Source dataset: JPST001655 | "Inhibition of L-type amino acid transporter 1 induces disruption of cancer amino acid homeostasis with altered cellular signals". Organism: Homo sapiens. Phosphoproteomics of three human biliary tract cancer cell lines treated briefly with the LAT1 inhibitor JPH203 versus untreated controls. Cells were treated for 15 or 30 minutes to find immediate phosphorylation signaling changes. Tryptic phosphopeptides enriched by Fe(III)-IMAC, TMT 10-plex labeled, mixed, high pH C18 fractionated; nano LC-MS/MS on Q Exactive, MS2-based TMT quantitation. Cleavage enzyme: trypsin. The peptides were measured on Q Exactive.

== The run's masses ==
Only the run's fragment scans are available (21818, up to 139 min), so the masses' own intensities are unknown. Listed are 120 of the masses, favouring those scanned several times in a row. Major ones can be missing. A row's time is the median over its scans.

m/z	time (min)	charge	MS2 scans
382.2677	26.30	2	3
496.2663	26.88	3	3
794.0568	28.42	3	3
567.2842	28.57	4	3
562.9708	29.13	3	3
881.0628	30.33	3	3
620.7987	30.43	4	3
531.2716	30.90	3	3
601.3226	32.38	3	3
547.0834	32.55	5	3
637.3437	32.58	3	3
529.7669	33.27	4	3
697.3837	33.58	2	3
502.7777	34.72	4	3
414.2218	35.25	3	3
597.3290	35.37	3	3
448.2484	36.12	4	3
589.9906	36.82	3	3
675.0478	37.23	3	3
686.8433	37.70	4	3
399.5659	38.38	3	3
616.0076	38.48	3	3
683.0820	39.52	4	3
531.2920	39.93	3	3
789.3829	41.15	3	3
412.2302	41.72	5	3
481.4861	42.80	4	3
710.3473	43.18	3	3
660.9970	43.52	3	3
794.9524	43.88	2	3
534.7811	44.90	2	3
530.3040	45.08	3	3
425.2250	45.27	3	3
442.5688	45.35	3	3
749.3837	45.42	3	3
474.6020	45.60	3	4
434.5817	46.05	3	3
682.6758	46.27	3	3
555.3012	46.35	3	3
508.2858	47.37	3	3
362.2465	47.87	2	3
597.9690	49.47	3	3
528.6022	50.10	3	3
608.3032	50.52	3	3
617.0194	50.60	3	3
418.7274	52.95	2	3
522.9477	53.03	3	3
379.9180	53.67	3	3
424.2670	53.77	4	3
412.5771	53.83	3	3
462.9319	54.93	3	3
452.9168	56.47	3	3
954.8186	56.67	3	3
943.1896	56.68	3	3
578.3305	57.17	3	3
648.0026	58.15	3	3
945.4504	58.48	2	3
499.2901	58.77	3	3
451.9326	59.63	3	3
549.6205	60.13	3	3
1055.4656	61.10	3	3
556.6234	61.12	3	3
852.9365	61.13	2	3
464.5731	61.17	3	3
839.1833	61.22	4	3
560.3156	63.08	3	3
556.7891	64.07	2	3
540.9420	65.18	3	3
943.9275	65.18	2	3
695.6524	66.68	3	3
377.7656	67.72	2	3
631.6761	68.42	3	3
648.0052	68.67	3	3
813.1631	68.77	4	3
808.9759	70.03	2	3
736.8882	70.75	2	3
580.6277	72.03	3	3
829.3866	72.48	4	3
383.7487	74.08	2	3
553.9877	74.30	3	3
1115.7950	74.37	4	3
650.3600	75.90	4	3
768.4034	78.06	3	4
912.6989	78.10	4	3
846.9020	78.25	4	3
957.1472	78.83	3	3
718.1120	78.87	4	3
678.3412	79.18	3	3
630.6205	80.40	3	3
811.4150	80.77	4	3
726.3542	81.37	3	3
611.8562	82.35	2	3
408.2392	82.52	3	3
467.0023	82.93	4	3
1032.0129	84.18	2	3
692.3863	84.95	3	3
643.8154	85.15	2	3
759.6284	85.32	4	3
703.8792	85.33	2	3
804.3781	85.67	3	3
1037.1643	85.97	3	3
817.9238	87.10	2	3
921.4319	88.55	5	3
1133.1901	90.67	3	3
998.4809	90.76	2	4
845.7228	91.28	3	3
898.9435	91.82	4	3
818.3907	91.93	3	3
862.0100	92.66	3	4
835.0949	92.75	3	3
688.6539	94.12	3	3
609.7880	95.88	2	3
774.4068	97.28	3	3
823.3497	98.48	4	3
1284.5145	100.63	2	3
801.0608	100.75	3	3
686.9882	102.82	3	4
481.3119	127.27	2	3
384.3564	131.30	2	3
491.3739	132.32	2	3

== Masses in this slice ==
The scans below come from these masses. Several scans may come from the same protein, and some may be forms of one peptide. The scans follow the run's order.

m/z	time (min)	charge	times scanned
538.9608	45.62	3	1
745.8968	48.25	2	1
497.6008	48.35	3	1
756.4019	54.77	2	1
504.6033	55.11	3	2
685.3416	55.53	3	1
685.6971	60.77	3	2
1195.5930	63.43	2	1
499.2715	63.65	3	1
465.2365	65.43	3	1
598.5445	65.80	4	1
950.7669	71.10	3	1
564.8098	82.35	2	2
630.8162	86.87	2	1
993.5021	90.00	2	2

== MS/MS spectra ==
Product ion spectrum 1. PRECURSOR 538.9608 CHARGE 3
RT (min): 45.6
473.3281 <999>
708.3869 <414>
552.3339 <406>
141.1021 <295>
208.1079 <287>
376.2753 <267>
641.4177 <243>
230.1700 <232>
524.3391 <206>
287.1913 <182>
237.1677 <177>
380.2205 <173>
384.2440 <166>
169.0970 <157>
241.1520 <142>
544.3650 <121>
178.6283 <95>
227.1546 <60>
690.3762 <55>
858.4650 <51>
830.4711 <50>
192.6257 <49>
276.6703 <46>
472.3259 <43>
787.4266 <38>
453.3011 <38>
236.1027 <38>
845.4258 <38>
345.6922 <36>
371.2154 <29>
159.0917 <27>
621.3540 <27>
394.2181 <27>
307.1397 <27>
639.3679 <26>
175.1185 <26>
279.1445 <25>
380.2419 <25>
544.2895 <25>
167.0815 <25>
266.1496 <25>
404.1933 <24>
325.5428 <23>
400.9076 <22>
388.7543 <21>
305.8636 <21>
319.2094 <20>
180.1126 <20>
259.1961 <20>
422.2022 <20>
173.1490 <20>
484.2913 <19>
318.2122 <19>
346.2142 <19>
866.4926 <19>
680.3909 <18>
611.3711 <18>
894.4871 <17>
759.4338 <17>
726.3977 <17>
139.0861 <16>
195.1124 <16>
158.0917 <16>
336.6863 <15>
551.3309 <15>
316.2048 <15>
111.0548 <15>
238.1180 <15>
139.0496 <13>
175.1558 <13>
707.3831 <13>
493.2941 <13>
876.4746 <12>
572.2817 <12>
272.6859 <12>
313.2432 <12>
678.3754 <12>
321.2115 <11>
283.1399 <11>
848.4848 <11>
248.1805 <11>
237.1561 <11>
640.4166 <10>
Identified fragments:
m/z 376.28: y1 +K(tmt)
m/z 473.33: y2 +P
m/z 237.17: y2 2+
m/z 544.37: y3 +A
m/z 272.69: y3 2+
m/z 641.42: y4 +P
m/z 321.21: y4 2+
m/z 287.19: b1 +(tmt)-G
m/z 384.24: b2 +P
m/z 552.33: b4 +PA
m/z 639.37: b5 +S
m/z 621.35: b5-H2O
m/z 708.39: b6-H3PO4
m/z 876.47: b8-H3PO4
m/z 259.20: a1
m/z 453.30: a3
m/z 524.34: a4
m/z 611.37: a5
m/z 141.10: internal PA-CO
m/z 169.10: internal PA
m/z 195.11: internal PP
m/z 266.15: internal PPA
m/z 230.17: whole tag
Call: (tmt)-GPPASS(ph)PAPAPK(tmt), 0.98
From: Zyxin (ZYX, Q15942)

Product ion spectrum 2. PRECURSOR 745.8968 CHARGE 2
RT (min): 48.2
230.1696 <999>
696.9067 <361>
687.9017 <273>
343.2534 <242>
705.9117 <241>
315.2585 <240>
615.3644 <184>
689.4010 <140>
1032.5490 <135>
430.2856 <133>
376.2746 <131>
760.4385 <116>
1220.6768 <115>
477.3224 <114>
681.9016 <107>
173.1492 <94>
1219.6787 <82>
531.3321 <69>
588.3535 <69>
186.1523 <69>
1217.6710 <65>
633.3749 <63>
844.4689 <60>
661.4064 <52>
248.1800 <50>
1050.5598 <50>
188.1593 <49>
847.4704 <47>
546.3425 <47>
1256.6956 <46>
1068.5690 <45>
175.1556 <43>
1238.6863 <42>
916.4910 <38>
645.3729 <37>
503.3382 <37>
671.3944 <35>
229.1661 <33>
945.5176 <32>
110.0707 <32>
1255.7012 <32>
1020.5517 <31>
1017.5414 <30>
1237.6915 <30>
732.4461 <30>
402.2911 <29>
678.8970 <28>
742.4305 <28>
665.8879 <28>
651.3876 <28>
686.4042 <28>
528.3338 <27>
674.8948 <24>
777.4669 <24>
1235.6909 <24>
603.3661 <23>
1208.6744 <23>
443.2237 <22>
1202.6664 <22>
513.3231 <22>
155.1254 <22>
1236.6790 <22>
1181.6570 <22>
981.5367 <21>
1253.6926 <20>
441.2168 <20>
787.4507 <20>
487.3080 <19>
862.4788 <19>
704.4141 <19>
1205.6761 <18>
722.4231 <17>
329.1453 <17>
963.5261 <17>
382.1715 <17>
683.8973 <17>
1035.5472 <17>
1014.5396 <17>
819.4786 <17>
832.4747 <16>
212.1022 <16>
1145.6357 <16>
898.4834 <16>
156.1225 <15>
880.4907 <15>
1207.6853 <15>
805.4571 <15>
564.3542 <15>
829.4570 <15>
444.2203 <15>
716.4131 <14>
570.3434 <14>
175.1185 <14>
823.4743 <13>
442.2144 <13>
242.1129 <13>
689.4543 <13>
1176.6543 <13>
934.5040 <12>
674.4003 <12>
Identified fragments:
m/z 376.27: y1 +K(tmt)
m/z 477.32: y2 +T
m/z 343.25: b1 +(tmt)-I
m/z 430.29: b2 +S
m/z 531.33: b3 +T
m/z 588.35: b4 +G
m/z 689.40: b5 +T
m/z 760.44: b6 +A
m/z 847.47: b7 +S
m/z 546.34: y3-H3PO4
m/z 633.37: y4-H3PO4
m/z 704.41: y5-H3PO4
m/z 805.46: y6-H3PO4
m/z 862.48: y7-H3PO4
m/z 963.53: y8-H3PO4
m/z 1050.56: y9-H3PO4
m/z 513.32: b3-H2O
m/z 570.34: b4-H2O
m/z 671.39: b5-H2O
m/z 742.43: b6-H2O
m/z 829.46: b7-H2O
m/z 916.49: b8-H3PO4
m/z 1017.54: b9-H3PO4
m/z 315.26: a1
m/z 402.29: a2
m/z 503.34: a3
m/z 661.41: a5
m/z 732.45: a6
m/z 819.48: a7
m/z 696.91: parent-H3PO4 2+
m/z 230.17: whole tag
Call: (tmt)-ISTGTASS(ph)TK(tmt), 0.60 or (tmt)-ISTGTAS(ph)STK(tmt), 0.30
From: Cytospin-A (SPECC1L, Q69YQ0)

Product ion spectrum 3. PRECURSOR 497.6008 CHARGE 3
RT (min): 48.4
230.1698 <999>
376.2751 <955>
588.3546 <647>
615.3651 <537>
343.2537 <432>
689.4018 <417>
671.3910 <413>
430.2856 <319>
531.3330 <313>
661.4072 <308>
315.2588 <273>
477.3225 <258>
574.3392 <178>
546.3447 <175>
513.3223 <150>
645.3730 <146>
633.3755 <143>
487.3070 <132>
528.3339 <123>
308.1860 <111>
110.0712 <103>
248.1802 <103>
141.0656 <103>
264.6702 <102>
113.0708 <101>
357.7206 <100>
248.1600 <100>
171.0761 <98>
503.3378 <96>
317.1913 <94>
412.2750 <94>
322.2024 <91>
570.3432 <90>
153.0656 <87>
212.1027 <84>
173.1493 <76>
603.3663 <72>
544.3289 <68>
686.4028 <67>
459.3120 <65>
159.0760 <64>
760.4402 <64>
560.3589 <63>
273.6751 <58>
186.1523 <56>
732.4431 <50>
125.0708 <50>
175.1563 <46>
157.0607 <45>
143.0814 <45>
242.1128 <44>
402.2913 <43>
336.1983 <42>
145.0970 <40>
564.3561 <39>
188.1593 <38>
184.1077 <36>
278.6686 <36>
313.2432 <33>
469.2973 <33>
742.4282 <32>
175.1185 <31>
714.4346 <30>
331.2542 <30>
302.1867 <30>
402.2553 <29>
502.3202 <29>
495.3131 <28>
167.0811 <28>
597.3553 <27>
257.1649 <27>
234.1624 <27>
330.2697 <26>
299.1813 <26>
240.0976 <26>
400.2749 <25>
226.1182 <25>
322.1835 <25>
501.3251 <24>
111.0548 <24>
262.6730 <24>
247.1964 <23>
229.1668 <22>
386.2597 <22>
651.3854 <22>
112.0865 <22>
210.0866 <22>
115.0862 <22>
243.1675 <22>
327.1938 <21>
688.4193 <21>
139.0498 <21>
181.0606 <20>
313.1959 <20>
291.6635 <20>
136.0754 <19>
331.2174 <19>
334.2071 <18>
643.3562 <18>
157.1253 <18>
Identified fragments:
m/z 376.28: y1 +K(tmt)
m/z 477.32: y2 +T
m/z 343.25: b1 +(tmt)-I
m/z 430.29: b2 +S
m/z 531.33: b3 +T
m/z 588.35: b4 +G
m/z 689.40: b5 +T
m/z 760.44: b6 +A
m/z 459.31: y2-H2O
m/z 546.34: y3-H3PO4
m/z 273.68: y3-H3PO4 2+
m/z 633.38: y4-H3PO4
m/z 317.19: y4-H3PO4 2+
m/z 412.28: b2-H2O
m/z 513.32: b3-H2O
m/z 570.34: b4-H2O
m/z 671.39: b5-H2O
m/z 742.43: b6-H2O
m/z 315.26: a1
m/z 402.29: a2
m/z 503.34: a3
m/z 560.36: a4
m/z 661.41: a5
m/z 732.44: a6
m/z 141.07: internal TG-H2O
m/z 159.08: internal TG
m/z 230.17: whole tag
Call: (tmt)-ISTGTASS(ph)TK(tmt), 0.70 or (tmt)-ISTGTAS(ph)STK(tmt), 0.30
From: Cytospin-A (SPECC1L, Q69YQ0)

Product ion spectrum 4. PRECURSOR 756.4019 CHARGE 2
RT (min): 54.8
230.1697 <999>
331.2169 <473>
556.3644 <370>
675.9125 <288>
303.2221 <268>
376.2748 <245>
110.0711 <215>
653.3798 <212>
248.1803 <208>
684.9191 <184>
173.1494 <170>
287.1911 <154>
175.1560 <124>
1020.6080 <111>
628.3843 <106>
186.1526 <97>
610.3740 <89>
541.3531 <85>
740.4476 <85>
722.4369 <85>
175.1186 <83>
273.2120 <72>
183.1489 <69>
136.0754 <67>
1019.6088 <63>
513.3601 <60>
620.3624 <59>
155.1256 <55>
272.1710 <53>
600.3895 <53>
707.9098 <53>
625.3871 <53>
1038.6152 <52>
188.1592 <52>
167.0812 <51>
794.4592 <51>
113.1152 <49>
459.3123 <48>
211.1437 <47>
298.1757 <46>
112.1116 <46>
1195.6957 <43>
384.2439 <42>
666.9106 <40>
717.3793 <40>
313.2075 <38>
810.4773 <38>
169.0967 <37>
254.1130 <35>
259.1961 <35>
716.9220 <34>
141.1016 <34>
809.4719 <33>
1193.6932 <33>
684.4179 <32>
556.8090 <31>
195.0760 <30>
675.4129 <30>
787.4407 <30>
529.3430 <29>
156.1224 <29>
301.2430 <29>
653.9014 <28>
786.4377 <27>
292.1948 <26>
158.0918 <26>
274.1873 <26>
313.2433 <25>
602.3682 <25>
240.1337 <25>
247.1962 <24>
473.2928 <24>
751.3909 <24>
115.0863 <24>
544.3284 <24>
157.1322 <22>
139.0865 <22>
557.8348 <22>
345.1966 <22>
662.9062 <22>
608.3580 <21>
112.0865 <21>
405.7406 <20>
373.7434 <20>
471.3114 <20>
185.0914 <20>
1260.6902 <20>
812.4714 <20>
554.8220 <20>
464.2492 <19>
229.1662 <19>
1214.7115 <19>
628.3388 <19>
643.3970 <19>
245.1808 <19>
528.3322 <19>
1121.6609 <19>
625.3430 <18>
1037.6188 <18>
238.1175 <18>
Identified fragments:
m/z 376.27: y1 +K(tmt)
m/z 620.36: y3 +PM(ox)
m/z 331.22: b1 +(tmt)-T
m/z 541.35: b3 +PL
m/z 628.38: b4 +S
m/z 459.31: y2-CH4SO
m/z 556.36: y3-CH4SO
m/z 345.20: y4-H3PO4 2+
m/z 786.44: y5-H3PO4
m/z 610.37: b4-H2O
m/z 794.46: b6-H3PO4
m/z 303.22: a1
m/z 513.36: a3
m/z 600.39: a4
m/z 298.18: internal PLS
m/z 230.17: whole tag
Call: (tmt)-TPLSPS(ph)PM(ox)K(tmt), 0.98
From: Cytospin-A (SPECC1L, Q69YQ0)

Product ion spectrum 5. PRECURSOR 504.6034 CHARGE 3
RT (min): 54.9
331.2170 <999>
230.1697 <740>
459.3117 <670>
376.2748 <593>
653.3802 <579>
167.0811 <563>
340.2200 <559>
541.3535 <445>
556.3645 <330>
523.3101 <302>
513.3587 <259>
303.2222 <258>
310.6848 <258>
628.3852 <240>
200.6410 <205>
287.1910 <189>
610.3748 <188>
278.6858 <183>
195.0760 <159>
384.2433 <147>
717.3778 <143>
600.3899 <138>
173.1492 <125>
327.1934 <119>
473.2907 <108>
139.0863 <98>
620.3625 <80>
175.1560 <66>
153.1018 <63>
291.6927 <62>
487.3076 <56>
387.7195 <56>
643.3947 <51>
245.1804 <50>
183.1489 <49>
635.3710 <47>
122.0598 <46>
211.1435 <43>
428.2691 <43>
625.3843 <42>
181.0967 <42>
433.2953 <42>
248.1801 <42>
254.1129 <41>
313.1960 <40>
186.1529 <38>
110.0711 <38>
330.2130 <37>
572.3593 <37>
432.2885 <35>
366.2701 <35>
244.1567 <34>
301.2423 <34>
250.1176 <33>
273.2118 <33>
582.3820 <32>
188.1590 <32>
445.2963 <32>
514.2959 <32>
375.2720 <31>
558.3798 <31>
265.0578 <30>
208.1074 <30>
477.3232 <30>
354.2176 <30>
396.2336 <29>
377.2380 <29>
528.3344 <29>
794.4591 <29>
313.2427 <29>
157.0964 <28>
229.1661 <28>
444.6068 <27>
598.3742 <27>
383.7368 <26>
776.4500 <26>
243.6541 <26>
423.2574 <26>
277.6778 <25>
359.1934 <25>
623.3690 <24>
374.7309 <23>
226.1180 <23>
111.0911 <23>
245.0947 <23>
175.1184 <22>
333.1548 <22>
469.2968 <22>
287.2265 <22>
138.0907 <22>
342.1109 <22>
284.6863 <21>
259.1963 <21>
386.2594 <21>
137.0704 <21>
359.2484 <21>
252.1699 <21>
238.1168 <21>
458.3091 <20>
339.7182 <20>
Same neutral mass as scan 4, in a different charge state and at about the same time. Recurring here: that scan's b1, b3, b4, y1 and y3.
Identified fragments:
m/z 376.27: y1 +K(tmt)
m/z 523.31: y2 +M(ox)
m/z 620.36: y3 +P
m/z 310.68: y3 2+
m/z 331.22: b1 +(tmt)-T
m/z 428.27: b2 +P
m/z 541.35: b3 +L
m/z 628.39: b4 +S
m/z 359.25: y1-NH3
m/z 459.31: y2-CH4SO
m/z 556.36: y3-CH4SO
m/z 278.69: y3-CH4SO 2+
m/z 610.37: b4-H2O
m/z 794.46: b6-H3PO4
m/z 303.22: a1
m/z 513.36: a3
m/z 600.39: a4
m/z 230.17: whole tag
Call: (tmt)-TPLSPS(ph)PM(ox)K(tmt), 0.85 or (tmt)-TPLS(ph)PSPM(ox)K(tmt), 0.15
From: Cytospin-A (SPECC1L, Q69YQ0)

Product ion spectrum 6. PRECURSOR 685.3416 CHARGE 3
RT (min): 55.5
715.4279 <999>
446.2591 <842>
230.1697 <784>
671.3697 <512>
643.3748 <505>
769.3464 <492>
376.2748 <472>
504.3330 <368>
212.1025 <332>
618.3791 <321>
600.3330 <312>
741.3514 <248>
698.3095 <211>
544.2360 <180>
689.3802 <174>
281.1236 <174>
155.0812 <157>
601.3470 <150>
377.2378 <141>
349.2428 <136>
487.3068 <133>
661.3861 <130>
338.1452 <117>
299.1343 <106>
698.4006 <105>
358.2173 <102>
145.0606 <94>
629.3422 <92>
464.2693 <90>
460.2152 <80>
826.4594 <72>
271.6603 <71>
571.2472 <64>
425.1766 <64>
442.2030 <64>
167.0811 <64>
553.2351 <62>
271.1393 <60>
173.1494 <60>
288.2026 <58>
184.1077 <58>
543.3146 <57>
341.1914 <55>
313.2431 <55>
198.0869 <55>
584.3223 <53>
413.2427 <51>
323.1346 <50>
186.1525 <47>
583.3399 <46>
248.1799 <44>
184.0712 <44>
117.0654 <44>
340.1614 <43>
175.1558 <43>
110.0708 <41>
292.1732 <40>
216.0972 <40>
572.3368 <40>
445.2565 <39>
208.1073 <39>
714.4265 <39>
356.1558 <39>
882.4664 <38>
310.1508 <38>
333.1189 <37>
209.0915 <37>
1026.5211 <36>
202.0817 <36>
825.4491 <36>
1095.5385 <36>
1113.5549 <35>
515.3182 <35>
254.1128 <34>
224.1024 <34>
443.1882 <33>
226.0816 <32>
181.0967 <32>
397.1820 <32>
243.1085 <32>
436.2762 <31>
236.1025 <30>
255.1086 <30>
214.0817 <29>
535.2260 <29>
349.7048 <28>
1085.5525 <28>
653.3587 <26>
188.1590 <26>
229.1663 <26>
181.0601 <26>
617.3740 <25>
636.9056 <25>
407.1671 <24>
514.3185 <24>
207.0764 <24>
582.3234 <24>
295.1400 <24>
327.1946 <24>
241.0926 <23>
Identified fragments:
m/z 376.27: y1 +K(tmt)
m/z 504.33: y2 +Q
m/z 618.38: y3 +N
m/z 715.43: y4 +P
m/z 358.22: y4 2+
m/z 377.24: b1 +(tmt)-F
m/z 544.24: b2 +S(ph)
m/z 698.31: b4 +PG
m/z 769.35: b5 +A
m/z 487.31: y2-NH3
m/z 601.35: y3-NH3
m/z 698.40: y4-NH3
m/z 349.70: y4-NH3 2+
m/z 826.46: y5-NH3
m/z 446.26: b2-H3PO4
m/z 543.31: b3-H3PO4
m/z 600.33: b4-H3PO4
m/z 671.37: b5-H3PO4
m/z 825.45: b7-H3PO4
m/z 882.47: b8-H3PO4
m/z 1026.52: b10-H3PO4
m/z 1113.55: b11-H3PO4
m/z 349.24: a1
m/z 741.35: a5
m/z 117.07: internal GS-CO
m/z 145.06: internal GS
m/z 155.08: internal PG
m/z 184.07: internal GGS-H2O
m/z 184.11: internal PN-CO
m/z 198.09: internal SQ-H2O
m/z 202.08: internal GGS
m/z 212.10: internal PN
m/z 216.10: internal SQ
m/z 243.11: internal NQ
m/z 299.13: internal PGGS
m/z 340.16: internal QPN
m/z 356.16: internal PGGSG
m/z 443.19: internal PGGSGS
m/z 230.17: whole tag
Call: (tmt)-FS(ph)PGAPGGSGSQPNQK(tmt), 0.99
From: Zyxin (ZYX, Q15942)

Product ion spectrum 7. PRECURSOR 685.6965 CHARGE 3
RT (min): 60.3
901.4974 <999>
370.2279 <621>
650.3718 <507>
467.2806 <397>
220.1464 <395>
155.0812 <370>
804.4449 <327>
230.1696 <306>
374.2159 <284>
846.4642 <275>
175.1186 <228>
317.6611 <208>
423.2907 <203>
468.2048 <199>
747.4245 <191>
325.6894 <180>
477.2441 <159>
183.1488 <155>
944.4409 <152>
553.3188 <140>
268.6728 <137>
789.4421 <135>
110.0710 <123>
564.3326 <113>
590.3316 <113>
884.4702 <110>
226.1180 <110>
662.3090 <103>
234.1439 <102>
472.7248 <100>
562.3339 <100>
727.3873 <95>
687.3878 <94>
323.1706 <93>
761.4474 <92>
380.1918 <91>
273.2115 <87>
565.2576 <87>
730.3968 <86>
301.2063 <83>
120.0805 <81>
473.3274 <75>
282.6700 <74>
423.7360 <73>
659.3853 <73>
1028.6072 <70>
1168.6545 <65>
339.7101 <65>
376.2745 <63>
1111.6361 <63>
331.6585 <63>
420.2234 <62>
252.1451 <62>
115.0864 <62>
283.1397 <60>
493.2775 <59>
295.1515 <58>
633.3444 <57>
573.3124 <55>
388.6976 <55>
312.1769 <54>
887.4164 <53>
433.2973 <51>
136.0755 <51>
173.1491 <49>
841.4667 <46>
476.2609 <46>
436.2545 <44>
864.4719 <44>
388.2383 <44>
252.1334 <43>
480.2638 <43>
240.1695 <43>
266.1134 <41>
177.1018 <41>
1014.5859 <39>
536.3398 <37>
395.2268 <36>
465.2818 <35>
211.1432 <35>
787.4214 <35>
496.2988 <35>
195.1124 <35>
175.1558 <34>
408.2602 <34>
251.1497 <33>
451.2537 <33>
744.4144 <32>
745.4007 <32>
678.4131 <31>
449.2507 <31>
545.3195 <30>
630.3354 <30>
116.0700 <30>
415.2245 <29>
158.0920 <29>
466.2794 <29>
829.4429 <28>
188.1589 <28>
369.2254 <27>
Identified fragments:
m/z 175.12: y1 +R
m/z 312.18: y2 +H
m/z 496.30: y4 +AL
m/z 553.32: y5 +G
m/z 650.37: y6 +P
m/z 325.69: y6 2+
m/z 747.42: y7 +P
m/z 374.22: y7 2+
m/z 804.44: y8 +G
m/z 901.50: y9 +P
m/z 451.25: y9 2+
m/z 1014.59: y10 +L
m/z 1111.64: y11 +P
m/z 1168.65: y12 +G
m/z 301.21: b1 +(tmt)-A
m/z 468.20: b2 +S(ph)
m/z 565.26: b3 +P
m/z 662.31: b4 +P
m/z 887.42: b6 +PQ
m/z 944.44: b7 +G
m/z 158.09: y1-NH3
m/z 295.15: y2-NH3
m/z 633.34: y6-NH3
m/z 730.40: y7-NH3
m/z 787.42: y8-NH3
m/z 884.47: y9-NH3
m/z 370.23: b2-H3PO4
m/z 467.28: b3-H3PO4
m/z 564.33: b4-H3PO4
m/z 789.44: b6-H3PO4
m/z 846.46: b7-H3PO4
m/z 273.21: a1
m/z 155.08: internal GP
m/z 183.15: internal PL-CO
m/z 195.11: internal PP
m/z 211.14: internal PL
m/z 226.12: internal PQ
m/z 251.15: internal LH
m/z 252.13: internal PGP
m/z 283.14: internal PQG
m/z 323.17: internal PPQ
m/z 380.19: internal PPQG
m/z 420.22: internal PPPQ
m/z 436.25: internal PPGAL
m/z 476.26: internal PGALH
m/z 477.24: internal PPPQG
m/z 493.28: internal PQGPL
m/z 573.31: internal PPGALH
m/z 590.33: internal PPQGPL
m/z 110.07: H immonium
m/z 230.17: whole tag
Call: (tmt)-AS(ph)PPPQGPLPGPPGALHR, 0.99
From: OTU domain-containing protein 5 (OTUD5, Q96G74)

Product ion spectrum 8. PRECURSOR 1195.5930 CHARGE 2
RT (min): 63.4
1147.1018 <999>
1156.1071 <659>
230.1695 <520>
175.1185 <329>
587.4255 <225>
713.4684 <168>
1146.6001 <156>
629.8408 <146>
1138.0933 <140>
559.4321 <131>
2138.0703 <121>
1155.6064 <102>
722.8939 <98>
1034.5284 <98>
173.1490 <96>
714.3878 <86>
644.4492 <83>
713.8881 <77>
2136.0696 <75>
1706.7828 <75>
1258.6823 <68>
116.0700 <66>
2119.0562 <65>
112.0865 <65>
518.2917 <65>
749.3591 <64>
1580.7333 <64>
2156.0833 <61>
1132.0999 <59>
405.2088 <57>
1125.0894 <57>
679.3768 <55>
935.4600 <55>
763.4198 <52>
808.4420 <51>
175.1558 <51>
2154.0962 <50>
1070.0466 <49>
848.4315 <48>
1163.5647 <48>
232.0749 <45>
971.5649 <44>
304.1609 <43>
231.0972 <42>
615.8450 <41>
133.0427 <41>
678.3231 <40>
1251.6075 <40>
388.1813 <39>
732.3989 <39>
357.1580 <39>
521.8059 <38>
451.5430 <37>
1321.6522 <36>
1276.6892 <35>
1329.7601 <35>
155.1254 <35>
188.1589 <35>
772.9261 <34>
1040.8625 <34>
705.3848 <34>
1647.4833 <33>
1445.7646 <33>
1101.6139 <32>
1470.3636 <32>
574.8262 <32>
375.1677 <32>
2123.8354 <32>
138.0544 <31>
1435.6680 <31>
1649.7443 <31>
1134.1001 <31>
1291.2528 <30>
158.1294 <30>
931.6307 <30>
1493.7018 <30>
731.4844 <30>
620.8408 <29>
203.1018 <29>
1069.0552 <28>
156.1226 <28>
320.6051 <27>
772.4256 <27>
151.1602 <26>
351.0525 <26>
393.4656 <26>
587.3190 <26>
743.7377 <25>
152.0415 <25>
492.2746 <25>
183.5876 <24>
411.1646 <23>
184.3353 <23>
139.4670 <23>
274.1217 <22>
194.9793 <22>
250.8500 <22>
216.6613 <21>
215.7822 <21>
Identified fragments:
m/z 175.12: y1 +R
m/z 304.16: y2 +E
m/z 405.21: y3 +T
m/z 518.29: y4 +L
m/z 678.32: y5 +C(cam)
m/z 749.36: y6 +A
m/z 848.43: y7 +V
m/z 935.46: y8 +S
m/z 1034.53: y9 +V
m/z 1163.56: y10 +E
m/z 587.43: b1 +(tmt)-K(tmt)
m/z 644.45: b2 +G
m/z 731.48: b3 +S
m/z 388.18: y3-NH3
m/z 713.47: b3-H2O
m/z 971.56: b6-H3PO4
m/z 1258.68: b9-H3PO4
m/z 629.84: b9-H3PO4 2+
m/z 679.38: b10-H3PO4 2+
m/z 722.89: b11-H3PO4 2+
m/z 772.43: b12-H3PO4 2+
m/z 559.43: a1
m/z 1146.60: parent-H3PO4 2+
m/z 357.16: internal C(cam)LT-H2O
m/z 375.17: internal C(cam)LT
m/z 112.09: R-NH3 immonium
m/z 133.04: C(cam) immonium
m/z 230.17: whole tag
m/z 772.93: b12-H3PO4 2+ isotope
Call: (tmt)-K(tmt)GSS(ph)GNASEVSVAC(cam)LTER, 0.70 or (tmt)-K(tmt)GS(ph)SGNASEVSVAC(cam)LTER, 0.30
From: Cytospin-A (SPECC1L, Q69YQ0)

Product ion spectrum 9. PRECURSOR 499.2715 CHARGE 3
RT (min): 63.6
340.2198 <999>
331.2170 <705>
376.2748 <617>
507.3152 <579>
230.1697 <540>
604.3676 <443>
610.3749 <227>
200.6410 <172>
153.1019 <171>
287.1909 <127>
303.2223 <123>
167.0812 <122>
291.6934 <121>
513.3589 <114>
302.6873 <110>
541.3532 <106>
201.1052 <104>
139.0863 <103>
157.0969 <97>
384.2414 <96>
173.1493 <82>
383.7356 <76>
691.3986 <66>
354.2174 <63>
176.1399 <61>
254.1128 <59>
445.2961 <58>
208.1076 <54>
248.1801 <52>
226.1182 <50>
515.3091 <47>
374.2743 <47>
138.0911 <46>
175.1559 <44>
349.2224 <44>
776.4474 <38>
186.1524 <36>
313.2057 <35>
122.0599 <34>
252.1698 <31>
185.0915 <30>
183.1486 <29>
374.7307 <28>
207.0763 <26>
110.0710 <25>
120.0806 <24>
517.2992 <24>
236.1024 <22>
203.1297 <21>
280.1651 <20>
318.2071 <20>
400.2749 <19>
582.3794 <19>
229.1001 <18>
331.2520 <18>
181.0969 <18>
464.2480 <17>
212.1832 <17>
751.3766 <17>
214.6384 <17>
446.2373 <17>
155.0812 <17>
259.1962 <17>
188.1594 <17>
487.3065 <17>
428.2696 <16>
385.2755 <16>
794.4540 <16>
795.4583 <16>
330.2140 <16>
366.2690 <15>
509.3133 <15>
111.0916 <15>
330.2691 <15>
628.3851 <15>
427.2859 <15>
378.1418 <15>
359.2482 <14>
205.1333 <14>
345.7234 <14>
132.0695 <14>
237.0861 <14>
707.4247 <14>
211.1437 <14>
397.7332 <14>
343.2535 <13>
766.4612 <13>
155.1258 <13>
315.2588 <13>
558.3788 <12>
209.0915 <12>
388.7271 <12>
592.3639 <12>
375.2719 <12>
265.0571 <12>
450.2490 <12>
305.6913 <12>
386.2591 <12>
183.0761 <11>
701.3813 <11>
Against scan 5, the neutral mass is about 16.00 Da lighter. The peaks in common include scan 5's b1, b2, b3 and y1. Moved by the same mass, divided by the ion's charge: that scan's y2 to 507.32, y3 to 604.37, y3 2+ to 302.69.
Identified fragments:
m/z 376.27: y1 +K(tmt)
m/z 507.32: y2 +M
m/z 604.37: y3 +P
m/z 302.69: y3 2+
m/z 691.40: y4 +S
m/z 331.22: b1 +(tmt)-T
m/z 428.27: b2 +P
m/z 541.35: b3 +L
m/z 359.25: y1-NH3
m/z 610.37: b4-H3PO4
m/z 707.42: b5-H3PO4
m/z 794.45: b6-H3PO4
m/z 303.22: a1
m/z 400.27: a2
m/z 513.36: a3
m/z 157.10: internal PS-CO
m/z 167.08: internal PS-H2O
m/z 183.15: internal PL-CO
m/z 185.09: internal PS
m/z 201.11: internal PM-CO
m/z 211.14: internal PL
m/z 229.10: internal PM
m/z 265.06: internal S(ph)P
m/z 378.14: internal PLS(ph)
m/z 230.17: whole tag
m/z 795.46: b6-H3PO4 isotope
Call: (tmt)-TPLS(ph)PSPMK(tmt), 0.99
From: Cytospin-A (SPECC1L, Q69YQ0)

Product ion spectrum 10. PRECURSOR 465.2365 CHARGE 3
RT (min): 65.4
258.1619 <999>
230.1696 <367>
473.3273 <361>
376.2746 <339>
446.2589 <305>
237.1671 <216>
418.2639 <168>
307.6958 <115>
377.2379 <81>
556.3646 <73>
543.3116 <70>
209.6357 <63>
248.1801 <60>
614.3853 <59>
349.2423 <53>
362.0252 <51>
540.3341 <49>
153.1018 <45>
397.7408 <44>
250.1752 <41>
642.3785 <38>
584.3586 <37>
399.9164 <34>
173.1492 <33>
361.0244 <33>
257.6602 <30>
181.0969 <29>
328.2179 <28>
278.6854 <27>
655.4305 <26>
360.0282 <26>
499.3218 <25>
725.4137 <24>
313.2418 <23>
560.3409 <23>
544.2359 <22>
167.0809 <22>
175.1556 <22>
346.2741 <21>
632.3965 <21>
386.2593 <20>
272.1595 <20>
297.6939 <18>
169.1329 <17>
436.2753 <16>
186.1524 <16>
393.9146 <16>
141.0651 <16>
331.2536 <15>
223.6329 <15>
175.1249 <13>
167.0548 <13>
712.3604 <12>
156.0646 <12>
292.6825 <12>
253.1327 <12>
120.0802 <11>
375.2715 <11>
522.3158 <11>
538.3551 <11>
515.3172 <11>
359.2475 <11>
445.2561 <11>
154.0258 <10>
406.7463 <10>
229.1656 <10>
Identified fragments:
m/z 376.27: y1 +K(tmt)
m/z 473.33: y2 +P
m/z 237.17: y2 2+
m/z 377.24: b1 +(tmt)-F
m/z 544.24: b2 +S(ph)
m/z 359.25: y1-NH3
m/z 556.36: y3-H3PO4
m/z 278.69: y3-H3PO4 2+
m/z 655.43: y4-H3PO4
m/z 328.22: y4-H3PO4 2+
m/z 446.26: b2-H3PO4
m/z 543.31: b3-H3PO4
m/z 642.38: b4-H3PO4
m/z 349.24: a1
m/z 120.08: F immonium
m/z 230.17: whole tag
Call: (tmt)-FS(ph)PVT(ph)PK(tmt), 0.99
From: Zyxin (ZYX, Q15942)

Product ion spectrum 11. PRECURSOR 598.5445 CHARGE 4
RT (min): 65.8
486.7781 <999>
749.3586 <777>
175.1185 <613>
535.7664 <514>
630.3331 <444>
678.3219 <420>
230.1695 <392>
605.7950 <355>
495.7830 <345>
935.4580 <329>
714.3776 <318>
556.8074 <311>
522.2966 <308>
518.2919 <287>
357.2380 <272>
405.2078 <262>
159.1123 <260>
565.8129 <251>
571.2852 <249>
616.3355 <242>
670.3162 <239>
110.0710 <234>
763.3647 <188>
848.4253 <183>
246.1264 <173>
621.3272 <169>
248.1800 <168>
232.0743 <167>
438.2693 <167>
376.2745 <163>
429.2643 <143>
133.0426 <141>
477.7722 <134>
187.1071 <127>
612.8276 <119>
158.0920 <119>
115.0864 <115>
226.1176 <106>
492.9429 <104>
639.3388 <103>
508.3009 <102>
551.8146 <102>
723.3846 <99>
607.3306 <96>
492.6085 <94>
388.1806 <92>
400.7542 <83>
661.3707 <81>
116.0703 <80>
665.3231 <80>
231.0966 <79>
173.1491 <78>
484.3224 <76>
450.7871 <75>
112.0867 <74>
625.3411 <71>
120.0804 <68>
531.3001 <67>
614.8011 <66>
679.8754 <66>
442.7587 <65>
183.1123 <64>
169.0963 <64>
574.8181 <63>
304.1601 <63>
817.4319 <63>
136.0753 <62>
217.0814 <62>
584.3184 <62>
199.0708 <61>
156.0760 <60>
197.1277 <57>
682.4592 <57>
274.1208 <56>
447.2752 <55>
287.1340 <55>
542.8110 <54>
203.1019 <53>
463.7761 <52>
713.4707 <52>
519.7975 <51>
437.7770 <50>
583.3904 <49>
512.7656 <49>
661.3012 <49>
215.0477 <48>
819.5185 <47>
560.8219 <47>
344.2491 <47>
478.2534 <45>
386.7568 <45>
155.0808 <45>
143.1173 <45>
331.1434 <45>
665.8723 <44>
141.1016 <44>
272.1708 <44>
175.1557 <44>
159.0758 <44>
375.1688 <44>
Identified fragments:
m/z 175.12: y1 +R
m/z 304.16: y2 +E
m/z 405.21: y3 +T
m/z 518.29: y4 +L
m/z 678.32: y5 +C(cam)
m/z 749.36: y6 +A
m/z 848.43: y7 +V
m/z 935.46: y8 +S
m/z 438.27: b5 2+
m/z 495.78: b6 2+ +N(deam)
m/z 531.30: b7 2+ +A
m/z 614.80: b8 2+ +S(ph)
m/z 158.09: y1-NH3
m/z 287.13: y2-NH3
m/z 388.18: y3-NH3
m/z 661.30: y5-NH3
m/z 713.47: b3-H2O
m/z 357.24: b3-H2O 2+
m/z 400.75: b4-H2O 2+
m/z 429.26: b5-H2O 2+
m/z 486.78: b6-H2O 2+
m/z 522.30: b7-H2O 2+
m/z 565.81: b8-H3PO4 2+
m/z 605.80: b8-H2O 2+
m/z 630.33: b9-H3PO4 2+
m/z 670.32: b9-H2O 2+
m/z 723.38: b11-H3PO4 2+
m/z 763.36: b11-H2O 2+
m/z 159.11: internal VS-CO
m/z 169.10: internal VS-H2O
m/z 187.11: internal VS
m/z 203.10: internal TE-CO
m/z 231.10: internal TE
m/z 232.07: internal AC(cam)
m/z 246.13: internal C(cam)L-CO
m/z 274.12: internal C(cam)L
m/z 331.14: internal VAC(cam)
m/z 375.17: internal C(cam)LT
m/z 112.09: R-NH3 immonium
m/z 133.04: C(cam) immonium
m/z 230.17: whole tag
Call: (tmt)-K(tmt)GSSGN(deam)AS(ph)EVSVAC(cam)LTER, 0.90
From: Cytospin-A (SPECC1L, Q69YQ0)

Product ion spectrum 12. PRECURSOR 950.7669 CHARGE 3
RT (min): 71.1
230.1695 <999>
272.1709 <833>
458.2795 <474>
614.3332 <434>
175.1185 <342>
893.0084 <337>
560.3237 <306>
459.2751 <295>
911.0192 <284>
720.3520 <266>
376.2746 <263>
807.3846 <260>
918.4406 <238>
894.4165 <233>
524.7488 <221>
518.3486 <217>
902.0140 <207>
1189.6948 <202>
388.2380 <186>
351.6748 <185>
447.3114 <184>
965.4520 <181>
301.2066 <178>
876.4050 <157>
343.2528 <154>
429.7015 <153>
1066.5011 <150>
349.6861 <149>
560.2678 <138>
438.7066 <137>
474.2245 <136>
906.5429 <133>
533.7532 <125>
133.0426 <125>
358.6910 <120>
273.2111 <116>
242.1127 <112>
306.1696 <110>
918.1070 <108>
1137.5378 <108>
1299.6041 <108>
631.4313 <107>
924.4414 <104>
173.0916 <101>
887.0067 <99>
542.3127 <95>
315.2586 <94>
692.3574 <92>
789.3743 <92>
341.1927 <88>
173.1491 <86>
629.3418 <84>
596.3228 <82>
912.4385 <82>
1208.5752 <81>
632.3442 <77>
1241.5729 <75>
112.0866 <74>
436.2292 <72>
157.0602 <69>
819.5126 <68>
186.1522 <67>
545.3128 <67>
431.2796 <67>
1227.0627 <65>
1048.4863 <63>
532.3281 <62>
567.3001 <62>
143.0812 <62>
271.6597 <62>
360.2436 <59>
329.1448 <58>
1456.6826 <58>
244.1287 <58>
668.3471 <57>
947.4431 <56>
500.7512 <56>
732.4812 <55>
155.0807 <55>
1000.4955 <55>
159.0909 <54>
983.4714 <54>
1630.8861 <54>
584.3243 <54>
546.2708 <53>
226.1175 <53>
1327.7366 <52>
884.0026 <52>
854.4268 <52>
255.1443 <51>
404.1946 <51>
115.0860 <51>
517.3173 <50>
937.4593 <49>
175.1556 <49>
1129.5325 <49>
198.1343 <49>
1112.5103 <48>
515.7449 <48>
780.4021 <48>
Identified fragments:
m/z 175.12: y1 +R
m/z 272.17: y2 +P
m/z 301.21: b1 +(tmt)-A
m/z 388.24: b2 +S
m/z 459.28: b3 +A
m/z 560.32: b4 +T
m/z 720.35: b5 +C(cam)
m/z 807.38: b6 +S
m/z 894.42: b7 +S
m/z 965.45: b8 +A
m/z 1066.50: b9 +T
m/z 1137.54: b10 +A
m/z 1208.58: b11 +A
m/z 255.14: y2-NH3
m/z 341.19: y3-H3PO4
m/z 584.32: y5-H3PO4
m/z 436.23: y7-H3PO4 2+
m/z 1000.50: y8-H3PO4
m/z 500.75: y8-H3PO4 2+
m/z 1129.53: y9-H3PO4
m/z 542.31: b4-H2O
m/z 789.37: b6-H2O
m/z 876.41: b7-H2O
m/z 947.44: b8-H2O
m/z 1048.49: b9-H2O
m/z 273.21: a1
m/z 360.24: a2
m/z 431.28: a3
m/z 532.33: a4
m/z 692.36: a5
m/z 937.46: a8
m/z 918.11: parent-H3PO4 3+
m/z 226.12: internal ATA-H2O
m/z 244.13: internal ATA
m/z 112.09: R-NH3 immonium
m/z 133.04: C(cam) immonium
m/z 159.09: W immonium
m/z 230.17: whole tag
m/z 918.44: parent-H3PO4 3+ isotope
Call: (tmt)-ASATC(cam)SSATAAASSGLEEWTSRS(ph)PR, 0.98
From: OTU domain-containing protein 5 (OTUD5, Q96G74)

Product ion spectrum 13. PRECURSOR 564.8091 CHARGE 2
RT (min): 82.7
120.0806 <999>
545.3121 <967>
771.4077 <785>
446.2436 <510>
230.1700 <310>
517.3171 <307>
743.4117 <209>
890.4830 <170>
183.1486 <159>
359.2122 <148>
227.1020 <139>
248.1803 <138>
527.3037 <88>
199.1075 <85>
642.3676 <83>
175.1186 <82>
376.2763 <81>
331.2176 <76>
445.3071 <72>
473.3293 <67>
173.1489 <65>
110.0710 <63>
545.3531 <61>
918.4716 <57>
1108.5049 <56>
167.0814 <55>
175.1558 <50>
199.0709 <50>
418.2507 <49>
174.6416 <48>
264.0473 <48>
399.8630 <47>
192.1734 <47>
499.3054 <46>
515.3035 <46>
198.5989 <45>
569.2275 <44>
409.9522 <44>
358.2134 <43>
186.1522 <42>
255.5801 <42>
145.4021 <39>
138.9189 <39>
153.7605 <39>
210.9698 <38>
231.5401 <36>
Identified fragments:
m/z 175.12: y1 +R
m/z 418.25: y3 +SR
m/z 517.32: y4 +V
m/z 331.22: b1 +(tmt)-T
m/z 499.31: y4-H2O
m/z 230.17: whole tag
Call: (tmt)-TLS(ph)VSRR at M+1, 0.20 or (tmt)-T(ph)LSVSRR at M+1, 0.15 or (tmt)-TLSVS(ph)RR at M+1, 0.10
From: Cytospin-A (SPECC1L, Q69YQ0), if the peptide is right

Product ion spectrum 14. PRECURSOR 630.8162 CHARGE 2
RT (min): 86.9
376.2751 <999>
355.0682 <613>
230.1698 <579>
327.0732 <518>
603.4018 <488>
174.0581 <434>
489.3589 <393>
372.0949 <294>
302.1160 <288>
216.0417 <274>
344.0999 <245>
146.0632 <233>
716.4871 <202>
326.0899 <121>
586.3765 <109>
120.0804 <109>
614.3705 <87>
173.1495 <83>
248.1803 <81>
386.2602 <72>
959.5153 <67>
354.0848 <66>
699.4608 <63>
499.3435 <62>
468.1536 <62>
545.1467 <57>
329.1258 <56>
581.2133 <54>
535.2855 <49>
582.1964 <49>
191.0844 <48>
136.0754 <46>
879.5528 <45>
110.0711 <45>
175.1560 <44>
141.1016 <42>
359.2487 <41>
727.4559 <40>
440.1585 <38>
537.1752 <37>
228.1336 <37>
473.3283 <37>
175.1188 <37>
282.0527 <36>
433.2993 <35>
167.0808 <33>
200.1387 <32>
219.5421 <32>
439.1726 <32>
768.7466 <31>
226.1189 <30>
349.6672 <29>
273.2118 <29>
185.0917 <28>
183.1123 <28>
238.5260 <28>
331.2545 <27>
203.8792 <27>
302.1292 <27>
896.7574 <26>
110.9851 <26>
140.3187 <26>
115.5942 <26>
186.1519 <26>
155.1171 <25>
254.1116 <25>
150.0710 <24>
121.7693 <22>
Identified fragments:
m/z 376.28: y1 +K(tmt)
m/z 489.36: y2 +I
m/z 603.40: y3 +N
m/z 716.49: y4 +L
m/z 959.52: y5 +Y(ph)
m/z 174.06: b1 +(ac)-M
m/z 302.12: b2 +Q
m/z 545.15: b3 +Y(ph)
m/z 359.25: y1-NH3
m/z 586.38: y3-NH3
m/z 699.46: y4-NH3
m/z 146.06: a1
m/z 200.14: internal LN-CO
m/z 228.13: internal LN
m/z 344.10: internal QY(ph)-CO
m/z 372.09: internal QY(ph)
m/z 136.08: Y immonium
m/z 216.04: Y(ph) immonium
m/z 230.17: whole tag
Call: (ac)-MQY(ph)LNIK(tmt), 0.99
From: Tyrosine-protein kinase JAK1 (JAK1, P23458)

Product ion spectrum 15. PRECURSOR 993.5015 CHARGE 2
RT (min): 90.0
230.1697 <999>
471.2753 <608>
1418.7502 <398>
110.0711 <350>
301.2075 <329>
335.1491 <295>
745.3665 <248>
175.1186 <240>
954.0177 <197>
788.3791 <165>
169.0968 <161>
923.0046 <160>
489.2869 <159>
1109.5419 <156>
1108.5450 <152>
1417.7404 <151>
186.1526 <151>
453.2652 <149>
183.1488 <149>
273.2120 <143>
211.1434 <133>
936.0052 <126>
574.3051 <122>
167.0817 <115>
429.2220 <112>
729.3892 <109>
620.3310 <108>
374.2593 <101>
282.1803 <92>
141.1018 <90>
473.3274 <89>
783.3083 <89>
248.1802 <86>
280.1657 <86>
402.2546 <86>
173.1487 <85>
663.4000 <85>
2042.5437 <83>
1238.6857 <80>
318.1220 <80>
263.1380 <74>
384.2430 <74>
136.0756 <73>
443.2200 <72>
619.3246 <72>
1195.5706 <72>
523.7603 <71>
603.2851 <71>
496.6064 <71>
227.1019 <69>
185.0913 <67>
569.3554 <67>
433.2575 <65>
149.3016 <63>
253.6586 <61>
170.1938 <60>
Identified fragments:
m/z 175.12: y1 +R
m/z 335.15: y2 +C(cam)
m/z 745.37: y6
m/z 1108.55: y9 +SLY
m/z 1417.74: y12 +PLV
m/z 301.21: b1 +(tmt)-A
m/z 402.25: b2 +T
m/z 318.12: y2-NH3
m/z 384.24: b2-H2O
m/z 471.28: b3-H3PO4
m/z 273.21: a1
m/z 374.26: a2
m/z 282.18: internal PAL
m/z 136.08: Y immonium
m/z 230.17: whole tag
m/z 1109.54: y9 isotope
Call: (tmt)-ATS(ph)PLVSLYPALEC(cam)R, 0.98
From: OTU domain-containing protein 5 (OTUD5, Q96G74)

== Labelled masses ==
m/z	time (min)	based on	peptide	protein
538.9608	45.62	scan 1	(tmt)-GPPASS(ph)PAPAPK(tmt)	ZYX
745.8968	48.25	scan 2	(tmt)-ISTGTASS(ph)TK(tmt) (site uncertain)	SPECC1L
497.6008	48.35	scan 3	(tmt)-ISTGTASS(ph)TK(tmt) (site uncertain)	SPECC1L
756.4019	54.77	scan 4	(tmt)-TPLSPS(ph)PM(ox)K(tmt)	SPECC1L
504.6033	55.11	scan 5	(tmt)-TPLSPS(ph)PM(ox)K(tmt) (site uncertain)	SPECC1L
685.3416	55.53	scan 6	(tmt)-FS(ph)PGAPGGSGSQPNQK(tmt)	ZYX
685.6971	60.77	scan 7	(tmt)-AS(ph)PPPQGPLPGPPGALHR	OTUD5
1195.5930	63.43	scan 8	(tmt)-K(tmt)GSS(ph)GNASEVSVAC(cam)LTER (site uncertain)	SPECC1L
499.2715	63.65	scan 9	(tmt)-TPLS(ph)PSPMK(tmt)	SPECC1L
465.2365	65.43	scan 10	(tmt)-FS(ph)PVT(ph)PK(tmt)	ZYX
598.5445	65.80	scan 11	(tmt)-K(tmt)GSSGN(deam)AS(ph)EVSVAC(cam)LTER	SPECC1L
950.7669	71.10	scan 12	(tmt)-ASATC(cam)SSATAAASSGLEEWTSRS(ph)PR	OTUD5
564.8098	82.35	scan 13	(tmt)-TLS(ph)VSRR at M+1 (only a guess)	SPECC1L, if the peptide is right
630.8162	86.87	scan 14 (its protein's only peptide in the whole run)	(ac)-MQY(ph)LNIK(tmt)	JAK1 (rests on one peptide)
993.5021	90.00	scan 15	(tmt)-ATS(ph)PLVSLYPALEC(cam)R	OTUD5

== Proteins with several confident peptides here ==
- Scans 1, 6 and 10: 3 peptides of Zyxin (ZYX, Q15942). These scans cover residues 254-272 and 280-295 of its 572 residues.
- Scans 2, 3, 4, 5, 8, 9 and 11: 3 peptides of Cytospin-A (SPECC1L, Q69YQ0). These scans cover residues 100-109, 382-399 and 865-873 of its 1117 residues. Scan 13 may belong here too.
- Scans 7, 12 and 15: 3 peptides of OTU domain-containing protein 5 (OTUD5, Q96G74). These scans cover residues 63-80, 430-454 and 506-520 of its 571 residues.